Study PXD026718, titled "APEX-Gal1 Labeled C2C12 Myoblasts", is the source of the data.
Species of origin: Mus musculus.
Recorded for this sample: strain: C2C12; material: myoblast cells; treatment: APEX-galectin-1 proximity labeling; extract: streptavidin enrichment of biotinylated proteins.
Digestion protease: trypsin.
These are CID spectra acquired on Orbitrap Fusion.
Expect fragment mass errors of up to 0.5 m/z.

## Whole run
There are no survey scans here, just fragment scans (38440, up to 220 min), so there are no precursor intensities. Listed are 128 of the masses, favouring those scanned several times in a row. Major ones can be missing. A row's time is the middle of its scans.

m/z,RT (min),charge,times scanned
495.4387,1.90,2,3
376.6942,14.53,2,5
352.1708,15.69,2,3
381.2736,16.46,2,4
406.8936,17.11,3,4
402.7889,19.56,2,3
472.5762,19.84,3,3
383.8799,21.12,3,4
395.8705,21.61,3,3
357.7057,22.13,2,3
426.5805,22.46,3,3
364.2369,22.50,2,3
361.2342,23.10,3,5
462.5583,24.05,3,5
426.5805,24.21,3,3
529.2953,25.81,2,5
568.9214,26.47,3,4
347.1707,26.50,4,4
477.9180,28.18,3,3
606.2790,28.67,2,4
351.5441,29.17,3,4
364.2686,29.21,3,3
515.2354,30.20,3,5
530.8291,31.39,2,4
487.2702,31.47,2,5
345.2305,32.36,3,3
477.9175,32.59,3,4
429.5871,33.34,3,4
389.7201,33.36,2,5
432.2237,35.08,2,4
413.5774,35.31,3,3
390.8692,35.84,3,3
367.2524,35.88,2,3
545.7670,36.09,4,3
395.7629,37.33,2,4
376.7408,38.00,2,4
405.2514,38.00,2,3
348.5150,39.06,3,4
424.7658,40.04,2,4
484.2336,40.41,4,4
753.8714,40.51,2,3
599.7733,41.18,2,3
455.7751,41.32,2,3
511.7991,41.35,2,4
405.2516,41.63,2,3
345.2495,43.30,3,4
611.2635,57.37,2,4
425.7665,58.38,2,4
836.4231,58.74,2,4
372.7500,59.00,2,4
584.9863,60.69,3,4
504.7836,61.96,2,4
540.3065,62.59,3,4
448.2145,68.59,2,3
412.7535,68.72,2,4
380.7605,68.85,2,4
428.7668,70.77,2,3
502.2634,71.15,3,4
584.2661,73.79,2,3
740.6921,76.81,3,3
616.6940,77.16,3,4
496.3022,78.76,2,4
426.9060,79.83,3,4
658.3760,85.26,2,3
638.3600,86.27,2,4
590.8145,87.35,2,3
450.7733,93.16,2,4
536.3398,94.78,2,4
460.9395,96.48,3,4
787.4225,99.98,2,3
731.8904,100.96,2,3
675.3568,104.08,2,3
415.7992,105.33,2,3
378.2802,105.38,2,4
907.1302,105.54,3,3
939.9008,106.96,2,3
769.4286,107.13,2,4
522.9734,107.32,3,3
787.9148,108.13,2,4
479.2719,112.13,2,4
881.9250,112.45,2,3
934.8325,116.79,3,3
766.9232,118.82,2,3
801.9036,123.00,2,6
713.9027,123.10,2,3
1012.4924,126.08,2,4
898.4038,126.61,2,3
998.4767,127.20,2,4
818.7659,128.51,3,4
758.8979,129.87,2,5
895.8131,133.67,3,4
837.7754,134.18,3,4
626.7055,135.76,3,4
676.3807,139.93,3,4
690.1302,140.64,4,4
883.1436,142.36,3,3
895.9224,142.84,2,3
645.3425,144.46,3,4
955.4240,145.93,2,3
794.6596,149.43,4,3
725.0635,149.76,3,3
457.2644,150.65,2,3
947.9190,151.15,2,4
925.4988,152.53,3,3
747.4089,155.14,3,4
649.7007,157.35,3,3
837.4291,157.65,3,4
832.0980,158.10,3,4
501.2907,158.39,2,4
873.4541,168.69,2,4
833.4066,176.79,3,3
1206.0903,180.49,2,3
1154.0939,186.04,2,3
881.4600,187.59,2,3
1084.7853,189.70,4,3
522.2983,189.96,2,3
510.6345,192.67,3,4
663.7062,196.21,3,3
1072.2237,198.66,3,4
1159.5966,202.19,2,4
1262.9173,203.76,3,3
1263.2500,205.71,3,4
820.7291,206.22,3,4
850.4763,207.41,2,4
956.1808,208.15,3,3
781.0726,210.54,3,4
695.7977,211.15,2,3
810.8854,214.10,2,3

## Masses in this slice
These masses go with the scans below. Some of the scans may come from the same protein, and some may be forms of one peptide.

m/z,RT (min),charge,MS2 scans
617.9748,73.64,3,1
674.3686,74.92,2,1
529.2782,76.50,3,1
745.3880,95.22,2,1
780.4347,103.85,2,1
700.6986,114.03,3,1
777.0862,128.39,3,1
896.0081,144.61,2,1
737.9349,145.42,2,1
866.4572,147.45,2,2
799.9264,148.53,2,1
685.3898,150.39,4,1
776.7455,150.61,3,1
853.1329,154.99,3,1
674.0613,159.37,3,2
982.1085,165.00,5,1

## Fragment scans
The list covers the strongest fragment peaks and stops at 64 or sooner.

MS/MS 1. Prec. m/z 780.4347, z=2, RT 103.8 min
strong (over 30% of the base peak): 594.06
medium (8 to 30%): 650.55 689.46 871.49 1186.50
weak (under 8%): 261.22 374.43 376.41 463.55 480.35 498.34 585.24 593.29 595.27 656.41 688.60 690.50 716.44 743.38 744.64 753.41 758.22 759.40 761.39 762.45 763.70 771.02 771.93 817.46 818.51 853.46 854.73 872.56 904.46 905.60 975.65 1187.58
Peak annotations: 261.22 [b2], 594.06 [y9++], 650.55 [y10++], 656.41 [b6], 689.46 [y4], 690.50 [y4 isotope], 817.46 [y5], 818.51 [y5 isotope], 853.46 [b8-H2O], 871.49 [b8], 872.56 [b8 isotope], 904.46 [y6], 905.60 [y6 isotope], 1186.50 [y9], 1187.58 [y9 isotope]
Sequence: FLIPNASQPESK[TMT6plex]
Confidence: firm

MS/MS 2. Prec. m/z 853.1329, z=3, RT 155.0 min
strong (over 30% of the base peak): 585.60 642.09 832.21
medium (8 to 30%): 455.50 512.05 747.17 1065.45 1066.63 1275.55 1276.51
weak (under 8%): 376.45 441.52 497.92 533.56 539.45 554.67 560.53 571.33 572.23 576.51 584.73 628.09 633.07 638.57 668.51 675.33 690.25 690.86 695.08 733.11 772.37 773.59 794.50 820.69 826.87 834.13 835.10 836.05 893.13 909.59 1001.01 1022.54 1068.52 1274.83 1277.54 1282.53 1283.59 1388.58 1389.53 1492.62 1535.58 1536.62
Peak annotations: 455.50 [b7++], 512.05 [b8++], 539.45 [y2], 585.60 [b9++], 638.57 [y8++], 642.09 [b10++], 690.25 [b11++], 695.08 [y9++], 747.17 [b12++], 772.37 [b6], 909.59 [b7], 1065.45 [y6], 1066.63 [y6 isotope], 1275.55 [y8], 1276.51 [y8 isotope], 1282.53 [b10], 1283.59 [b10 isotope], 1388.58 [y9], 1389.53 [y9 isotope], 1535.58 [y10], 1536.62 [y10 isotope]
Sequence: [TMT6plex]-GVSSPDHIFLPIPNWEYK[TMT6plex]
Confidence: firm

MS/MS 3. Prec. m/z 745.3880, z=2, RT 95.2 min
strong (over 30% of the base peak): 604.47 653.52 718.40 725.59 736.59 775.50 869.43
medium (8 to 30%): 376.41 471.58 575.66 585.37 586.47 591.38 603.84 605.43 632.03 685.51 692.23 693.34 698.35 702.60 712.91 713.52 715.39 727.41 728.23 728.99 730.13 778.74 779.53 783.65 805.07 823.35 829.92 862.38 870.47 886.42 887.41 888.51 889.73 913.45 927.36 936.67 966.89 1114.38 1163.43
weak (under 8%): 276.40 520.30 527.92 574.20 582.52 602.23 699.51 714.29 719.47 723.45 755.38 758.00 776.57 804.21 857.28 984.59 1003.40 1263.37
Peak annotations: 376.41 [y1], 582.52 [y8++], 585.37 [b5-NH3], 586.47 [b5-NH3 isotope], 602.23 [b5], 604.47 [y3], 605.43 [y3 isotope], 632.03 [y9++], 698.35 [b6-NH3], 699.51 [b6-NH3 isotope], 715.39 [b6], 718.40 [y4], 719.47 [y4 isotope], 736.59 [precursor-H2O++], 755.38 [b7-NH3], 775.50 [y5], 776.57 [y5 isotope], 869.43 [b8-NH3], 870.47 [b8-NH3 isotope], 886.42 [b8], 887.41 [b8 isotope], 888.51 [y6]
Sequence: QVVC[Carbamidomethyl]DLGNPMK[TMT6plex]
Confidence: firm

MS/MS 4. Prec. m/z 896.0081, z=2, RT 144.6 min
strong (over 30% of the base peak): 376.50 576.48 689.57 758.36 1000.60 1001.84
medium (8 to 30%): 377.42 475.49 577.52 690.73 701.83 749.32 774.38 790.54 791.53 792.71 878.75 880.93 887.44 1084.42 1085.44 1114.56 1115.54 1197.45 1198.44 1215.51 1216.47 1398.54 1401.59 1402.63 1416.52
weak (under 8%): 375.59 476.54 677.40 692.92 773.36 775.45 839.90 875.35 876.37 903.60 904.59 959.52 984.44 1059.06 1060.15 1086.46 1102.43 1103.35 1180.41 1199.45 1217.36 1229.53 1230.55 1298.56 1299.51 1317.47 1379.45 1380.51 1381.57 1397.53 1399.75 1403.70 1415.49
Peak annotations: 376.50 [y1], 377.42 [y1 isotope], 475.49 [y2], 476.54 [y2 isotope], 576.48 [y3], 577.52 [y3 isotope], 677.40 [b6], 689.57 [y4], 690.73 [y4 isotope], 701.83 [y11++], 758.36 [y12++], 773.36 [b7-H2O], 774.38 [b7-NH3], 775.45 [b7-NH3 isotope], 790.54 [y5], 903.60 [y6], 984.44 [b9-NH3], 1000.60 [y7], 1001.84 [b9], 1102.43 [b10], 1114.56 [y8], 1215.51 [b11], 1216.47 [b11 isotope]
Sequence: IYIGDDNPLTLTVK[TMT6plex]
Confidence: firm

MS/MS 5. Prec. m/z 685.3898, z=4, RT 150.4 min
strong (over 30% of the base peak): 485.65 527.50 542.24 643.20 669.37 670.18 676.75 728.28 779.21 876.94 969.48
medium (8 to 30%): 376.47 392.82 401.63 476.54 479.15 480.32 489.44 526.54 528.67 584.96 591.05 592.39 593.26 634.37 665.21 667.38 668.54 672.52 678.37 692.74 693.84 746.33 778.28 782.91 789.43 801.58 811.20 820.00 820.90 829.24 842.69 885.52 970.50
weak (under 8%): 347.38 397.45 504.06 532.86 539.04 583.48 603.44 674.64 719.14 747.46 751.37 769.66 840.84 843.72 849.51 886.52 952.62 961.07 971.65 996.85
Peak annotations: no assignments
Sequence: unidentified

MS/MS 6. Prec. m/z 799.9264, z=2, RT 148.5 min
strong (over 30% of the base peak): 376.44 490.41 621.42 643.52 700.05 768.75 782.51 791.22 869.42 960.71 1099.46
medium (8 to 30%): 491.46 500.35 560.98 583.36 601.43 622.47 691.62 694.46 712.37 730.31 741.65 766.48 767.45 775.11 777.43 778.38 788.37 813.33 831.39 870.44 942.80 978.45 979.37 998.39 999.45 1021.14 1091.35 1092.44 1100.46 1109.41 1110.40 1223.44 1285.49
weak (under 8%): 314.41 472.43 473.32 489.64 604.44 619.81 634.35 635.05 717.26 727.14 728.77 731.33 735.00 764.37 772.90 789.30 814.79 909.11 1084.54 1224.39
Peak annotations: 314.41 [b3], 376.44 [y1], 490.41 [y2], 491.46 [y2 isotope], 500.35 [b4], 583.36 [b5-H2O], 601.43 [b5], 604.44 [y3-NH3], 621.42 [y3], 622.47 [y3 isotope], 634.35 [y8-H2O++], 643.52 [y8++], 700.05 [y9++], 712.37 [b6-H2O], 730.31 [b6], 731.33 [b6 isotope], 791.22 [precursor-H2O++], 813.33 [b7-H2O], 831.39 [b7], 869.42 [y5], 870.44 [y5 isotope], 978.45 [b8], 979.37 [b8 isotope], 998.39 [y6], 999.45 [y6 isotope], 1091.35 [b9-H2O], 1092.44 [b9-H2O isotope], 1099.46 [y7], 1100.46 [y7 isotope], 1109.41 [b9], 1110.40 [b9 isotope], 1223.44 [b10], 1224.39 [b10 isotope], 1285.49 [y8]
Sequence: SLLWTETFMNK[TMT6plex]
Confidence: firm

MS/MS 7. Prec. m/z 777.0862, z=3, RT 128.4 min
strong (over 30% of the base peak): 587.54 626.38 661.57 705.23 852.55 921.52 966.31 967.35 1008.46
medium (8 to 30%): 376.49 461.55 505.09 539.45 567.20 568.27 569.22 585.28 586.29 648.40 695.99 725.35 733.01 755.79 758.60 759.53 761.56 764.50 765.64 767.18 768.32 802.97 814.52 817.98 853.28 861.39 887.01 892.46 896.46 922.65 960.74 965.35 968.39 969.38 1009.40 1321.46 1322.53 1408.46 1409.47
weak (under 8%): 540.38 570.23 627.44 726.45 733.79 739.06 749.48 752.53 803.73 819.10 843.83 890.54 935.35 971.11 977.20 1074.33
Peak annotations: 376.49 [y1], 461.55 [y6++], 505.09 [y7++], 539.45 [y2], 626.38 [y3], 661.57 [b10++], 695.99 [b11-H2O++], 705.23 [b11++], 725.35 [y4], 726.45 [y4 isotope], 759.53 [b5], 802.97 [b13++], 852.55 [b14++], 921.52 [y6], 922.65 [y6 isotope], 1008.46 [y7], 1009.40 [y7 isotope], 1321.46 [b10], 1322.53 [b10 isotope]
Sequence: [TMT6plex]-IQSSNSFDNVSPVVSYK[TMT6plex]
Confidence: good

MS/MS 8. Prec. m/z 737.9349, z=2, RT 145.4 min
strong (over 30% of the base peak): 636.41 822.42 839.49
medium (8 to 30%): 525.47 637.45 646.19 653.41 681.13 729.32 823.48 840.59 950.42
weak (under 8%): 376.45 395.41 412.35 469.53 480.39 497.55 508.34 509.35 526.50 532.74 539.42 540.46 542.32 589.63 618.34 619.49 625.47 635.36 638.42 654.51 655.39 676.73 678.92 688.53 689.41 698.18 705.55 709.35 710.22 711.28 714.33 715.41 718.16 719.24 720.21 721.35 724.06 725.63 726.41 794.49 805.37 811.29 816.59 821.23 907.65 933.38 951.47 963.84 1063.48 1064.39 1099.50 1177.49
Peak annotations: 376.45 [y1], 412.35 [b4], 508.34 [b5-NH3], 509.35 [b5-NH3 isotope], 525.47 [b5], 526.50 [b5 isotope], 589.63 [y7++], 635.36 [b6-H2O], 636.41 [y3], 637.45 [y3 isotope], 646.19 [y8++], 653.41 [b6], 654.51 [b6 isotope], 805.37 [y4-NH3], 822.42 [y4], 823.48 [y4 isotope], 839.49 [b7], 840.59 [b7 isotope], 950.42 [y5], 951.47 [y5 isotope], 1099.50 [b9]
Sequence: AILNLQWPYK[TMT6plex]
Confidence: firm

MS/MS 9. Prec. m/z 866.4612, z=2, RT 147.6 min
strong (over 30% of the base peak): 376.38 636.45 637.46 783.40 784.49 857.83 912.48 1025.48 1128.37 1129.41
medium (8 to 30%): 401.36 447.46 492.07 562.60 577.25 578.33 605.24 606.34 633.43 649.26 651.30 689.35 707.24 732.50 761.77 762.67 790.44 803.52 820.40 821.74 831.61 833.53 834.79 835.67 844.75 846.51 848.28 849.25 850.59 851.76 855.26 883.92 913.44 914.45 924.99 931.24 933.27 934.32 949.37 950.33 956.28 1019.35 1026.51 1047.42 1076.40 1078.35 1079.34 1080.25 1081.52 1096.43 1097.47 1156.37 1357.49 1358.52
Peak annotations: 376.38 [y1], 577.25 [b6-NH3], 636.45 [y3], 637.46 [y3 isotope], 689.35 [b7-H2O], 707.24 [b7], 783.40 [y4], 784.49 [y4 isotope], 820.40 [b8], 857.83 [precursor-H2O++], 912.48 [y5], 913.44 [y5 isotope], 949.37 [b9], 1025.48 [y6], 1026.51 [y6 isotope], 1096.43 [b10], 1097.47 [b10 isotope]
Sequence: SSASFNIIEFPYK[TMT6plex]
Confidence: good

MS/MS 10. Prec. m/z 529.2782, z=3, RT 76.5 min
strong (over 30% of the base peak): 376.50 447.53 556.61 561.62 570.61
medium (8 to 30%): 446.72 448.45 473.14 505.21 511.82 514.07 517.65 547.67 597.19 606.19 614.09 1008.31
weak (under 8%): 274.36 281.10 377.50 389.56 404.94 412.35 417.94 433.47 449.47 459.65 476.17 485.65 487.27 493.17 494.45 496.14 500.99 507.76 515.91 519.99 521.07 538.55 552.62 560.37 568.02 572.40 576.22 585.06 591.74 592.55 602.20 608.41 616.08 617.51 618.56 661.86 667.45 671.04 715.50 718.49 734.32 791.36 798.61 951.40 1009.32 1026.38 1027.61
Peak annotations: 376.50 [y1], 377.50 [y1 isotope], 417.94 [y6++], 447.53 [y2], 448.45 [y2 isotope], 505.21 [b10-H2O++], 514.07 [b10++], 561.62 [b11-H2O++], 570.61 [b11++], 597.19 [b12-H2O++], 606.19 [b12++], 617.51 [y4], 618.56 [y4 isotope]
Sequence: EGDVHTLGC[Carbamidomethyl]GIAK[TMT6plex]
Confidence: firm

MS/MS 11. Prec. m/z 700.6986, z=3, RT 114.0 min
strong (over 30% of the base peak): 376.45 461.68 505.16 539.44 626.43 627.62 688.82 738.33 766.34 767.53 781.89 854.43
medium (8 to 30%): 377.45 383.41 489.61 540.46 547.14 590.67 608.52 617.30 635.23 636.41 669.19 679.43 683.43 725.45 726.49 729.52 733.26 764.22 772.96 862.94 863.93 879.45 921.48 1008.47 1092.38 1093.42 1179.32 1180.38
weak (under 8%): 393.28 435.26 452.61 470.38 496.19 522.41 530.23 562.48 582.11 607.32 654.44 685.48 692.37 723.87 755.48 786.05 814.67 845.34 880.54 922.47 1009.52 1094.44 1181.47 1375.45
Against scan 7, the neutral mass is about 229.16 Da lighter. Recurring here: that scan's y1, y2, y3, y4, y6, y6++, y7 and y7++. Shifted by that mass, divided by the ion's charge: scan 7's b5 to 530.23, b10 to 1092.38, b10++ to 547.14, b11++ to 590.67, b13++ to 688.82.
Peak annotations: 376.45 [y1], 377.45 [y1 isotope], 461.68 [y6++], 505.16 [y7++], 522.41 [y2-NH3], 530.23 [b5], 539.44 [y2], 540.46 [y2 isotope], 547.14 [b10++], 590.67 [b11++], 608.52 [y3-H2O], 617.30 [b6], 626.43 [y3], 627.62 [y3 isotope], 669.19 [y10++], 679.43 [b13-H2O++], 688.82 [b13++], 725.45 [y4], 726.49 [y4 isotope], 738.33 [b14++], 764.22 [b7], 786.05 [y12++], 862.94 [b16++], 879.45 [b8], 880.54 [b8 isotope], 921.48 [y6], 922.47 [y6 isotope], 1008.47 [y7], 1009.52 [y7 isotope], 1092.38 [b10], 1093.42 [b10 isotope], 1179.32 [b11], 1180.38 [b11 isotope]
Sequence: IQSSNSFDNVSPVVSYK[TMT6plex]
Confidence: firm

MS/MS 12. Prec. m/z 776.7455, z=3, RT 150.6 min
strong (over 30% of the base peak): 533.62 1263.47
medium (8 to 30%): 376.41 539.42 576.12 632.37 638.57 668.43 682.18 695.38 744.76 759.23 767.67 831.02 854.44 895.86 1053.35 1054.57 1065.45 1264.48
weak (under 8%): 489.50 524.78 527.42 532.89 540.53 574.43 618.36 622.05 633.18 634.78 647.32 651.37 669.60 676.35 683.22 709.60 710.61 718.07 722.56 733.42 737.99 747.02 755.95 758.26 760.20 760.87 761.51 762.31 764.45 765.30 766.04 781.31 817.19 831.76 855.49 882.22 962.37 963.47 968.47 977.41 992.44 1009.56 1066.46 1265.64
Against scan 2, this peptide measures about 229.16 Da lighter. Shared peaks include that scan's y2, y6, y8++ and y9++. Moved by the same mass, divided by the ion's charge: that scan's b10 to 1053.35, b10++ to 527.42, b11++ to 576.12, b12++ to 632.37.
Peak annotations: 376.41 [y1], 527.42 [b10++], 533.62 [y6++], 539.42 [y2], 540.53 [y2 isotope], 576.12 [b11++], 632.37 [b12++], 638.57 [y8++], 651.37 [y3-NH3], 668.43 [y3], 669.60 [y3 isotope], 695.38 [y9++], 737.99 [b14++], 831.02 [b15++], 854.44 [y4], 855.49 [y4 isotope], 895.86 [b16++], 968.47 [y5], 1053.35 [b10], 1065.45 [y6], 1066.46 [y6 isotope], 1263.47 [b12], 1264.48 [b12 isotope]
Sequence: GVSSPDHIFLPIPNWEYK[TMT6plex]
Confidence: firm

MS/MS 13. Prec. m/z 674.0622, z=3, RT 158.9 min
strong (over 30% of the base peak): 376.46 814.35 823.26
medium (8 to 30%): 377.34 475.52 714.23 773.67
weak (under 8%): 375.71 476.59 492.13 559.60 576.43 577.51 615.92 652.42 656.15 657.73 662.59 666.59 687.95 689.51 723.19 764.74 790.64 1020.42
Against scan 4, the neutral mass is about 229.16 Da heavier. The peaks in common include that scan's y1, y2 and y3.
Peak annotations: 376.46 [y1], 377.34 [y1 isotope], 475.52 [y2], 476.59 [y2 isotope], 576.43 [y3], 577.51 [y3 isotope], 714.23 [b11-H2O++], 764.74 [b12-H2O++], 814.35 [b13-H2O++], 823.26 [b13++]
Sequence: [TMT6plex]-IYIGDDNPLTLTVK[TMT6plex]
Confidence: good

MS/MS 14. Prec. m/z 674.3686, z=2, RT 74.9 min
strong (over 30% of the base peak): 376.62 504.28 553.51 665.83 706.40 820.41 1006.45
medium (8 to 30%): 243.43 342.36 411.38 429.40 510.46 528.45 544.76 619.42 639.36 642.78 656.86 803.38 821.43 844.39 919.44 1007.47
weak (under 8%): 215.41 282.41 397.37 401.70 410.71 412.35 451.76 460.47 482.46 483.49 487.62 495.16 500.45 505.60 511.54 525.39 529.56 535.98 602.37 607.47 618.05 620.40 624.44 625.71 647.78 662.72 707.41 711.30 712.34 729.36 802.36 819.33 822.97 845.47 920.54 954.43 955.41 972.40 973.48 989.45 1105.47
Peak annotations: 243.43 [b2], 342.36 [b3], 376.62 [y1], 411.38 [b4-H2O], 412.35 [b4-H2O isotope], 429.40 [b4], 460.47 [y6++], 504.28 [y2], 510.46 [b5-H2O], 511.54 [b5-H2O isotope], 528.45 [b5], 529.56 [b5 isotope], 553.51 [y8++], 602.37 [y3-NH3], 618.05 [y9++], 619.42 [y3], 620.40 [y3 isotope], 624.44 [b6-H2O], 665.83 [precursor-H2O++], 706.40 [y4], 707.41 [y4 isotope], 711.30 [b7-H2O], 712.34 [b7-NH3], 729.36 [b7], 803.38 [y5-NH3], 820.41 [y5], 821.43 [y5 isotope], 844.39 [b8], 845.47 [b8 isotope], 919.44 [y6], 920.54 [y6 isotope], 954.43 [b9-H2O], 955.41 [b9-NH3], 972.40 [b9], 973.48 [b9 isotope], 1006.45 [y7], 1007.47 [y7 isotope]
Sequence: LEVSVNSDQK[TMT6plex]
Confidence: firm

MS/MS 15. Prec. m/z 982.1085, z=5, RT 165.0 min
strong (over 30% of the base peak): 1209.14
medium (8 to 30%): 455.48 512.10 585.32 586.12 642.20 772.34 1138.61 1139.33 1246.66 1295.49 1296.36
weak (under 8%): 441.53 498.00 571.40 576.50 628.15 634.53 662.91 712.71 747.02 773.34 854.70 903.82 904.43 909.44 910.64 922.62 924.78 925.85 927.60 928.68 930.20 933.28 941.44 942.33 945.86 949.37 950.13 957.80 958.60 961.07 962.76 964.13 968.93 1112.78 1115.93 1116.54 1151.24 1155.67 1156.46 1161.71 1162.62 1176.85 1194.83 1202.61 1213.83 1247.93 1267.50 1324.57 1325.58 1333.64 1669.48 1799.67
Peak annotations: 455.48 [b7++], 512.10 [b8++], 585.32 [b9++], 634.53 [y10++], 642.20 [b10++], 662.91 [y11++], 772.34 [b6], 773.34 [b6 isotope], 909.44 [b7], 941.44 [y7-NH3], 1138.61 [y26+++], 1246.66 [y29+++], 1295.49 [y30+++], 1324.57 [y11]
Sequence: [TMT6plex]-GVSSPDHIFLPIPNWEYK[TMT6plex]ENPETEEDVGPIVQHIYELR via the M+1 peak
Confidence: good

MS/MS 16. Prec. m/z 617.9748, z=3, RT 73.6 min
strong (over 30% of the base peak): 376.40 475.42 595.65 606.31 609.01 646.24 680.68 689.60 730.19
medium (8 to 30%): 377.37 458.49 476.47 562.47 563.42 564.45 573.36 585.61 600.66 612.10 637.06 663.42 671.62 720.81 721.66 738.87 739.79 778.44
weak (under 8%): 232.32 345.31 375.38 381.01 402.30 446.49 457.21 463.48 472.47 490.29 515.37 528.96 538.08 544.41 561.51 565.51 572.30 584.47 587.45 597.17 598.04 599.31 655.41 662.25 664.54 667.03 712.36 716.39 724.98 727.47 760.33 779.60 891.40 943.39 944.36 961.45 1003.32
Peak annotations: 376.40 [y1], 377.37 [y1 isotope], 458.49 [y2-NH3], 472.47 [b8++], 475.42 [y2], 476.47 [y2 isotope], 544.41 [y3-H2O], 562.47 [y3], 595.65 [b10++], 599.31 [b5], 612.10 [precursor-H2O+++], 637.06 [b11-H2O++], 646.24 [b11++], 663.42 [y4], 664.54 [y4 isotope], 689.60 [b12++], 727.47 [b6], 738.87 [b13++], 778.44 [y5], 779.60 [y5 isotope], 943.39 [b8]
Sequence: FSVHQQSEMDTSVK[TMT6plex]
Confidence: firm

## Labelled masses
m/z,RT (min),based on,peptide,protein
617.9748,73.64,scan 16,FSVHQQSEMDTSVK[TMT6plex],Itgav
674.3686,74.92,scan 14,LEVSVNSDQK[TMT6plex],Itgav
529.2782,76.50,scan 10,EGDVHTLGC[Carbamidomethyl]GIAK[TMT6plex],Itgav
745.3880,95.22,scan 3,QVVC[Carbamidomethyl]DLGNPMK[TMT6plex],Itgav
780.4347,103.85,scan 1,FLIPNASQPESK[TMT6plex],Ywhaz
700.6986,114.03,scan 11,IQSSNSFDNVSPVVSYK[TMT6plex],Itgav
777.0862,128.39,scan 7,[TMT6plex]-IQSSNSFDNVSPVVSYK[TMT6plex],Itgav
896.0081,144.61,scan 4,IYIGDDNPLTLTVK[TMT6plex],Itgav
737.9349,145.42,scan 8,AILNLQWPYK[TMT6plex],Itgav
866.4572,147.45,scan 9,SSASFNIIEFPYK[TMT6plex],Itgav
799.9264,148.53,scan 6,SLLWTETFMNK[TMT6plex],Itgav
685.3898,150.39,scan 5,not assigned,-
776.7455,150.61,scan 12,GVSSPDHIFLPIPNWEYK[TMT6plex],Itgav
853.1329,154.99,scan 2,[TMT6plex]-GVSSPDHIFLPIPNWEYK[TMT6plex],Itgav
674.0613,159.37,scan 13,[TMT6plex]-IYIGDDNPLTLTVK[TMT6plex],Itgav
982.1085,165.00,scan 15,[TMT6plex]-GVSSPDHIFLPIPNWEYK[TMT6plex]ENPETEEDVGPIVQHIYELR via the M+1 peak,Itgav

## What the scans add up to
- Scans 2, 3, 4, 6, 7, 8, 9, 10, 11, 12, 13, 14, 15 and 16: 11 peptides of Integrin alpha-V (Itgav, P43406). These scans cover residues 636-645, 647-660, 708-718, 729-742, 747-763, 776-813, 823-832, 892-904, 927-937 and 948-960 of its 1044 residues.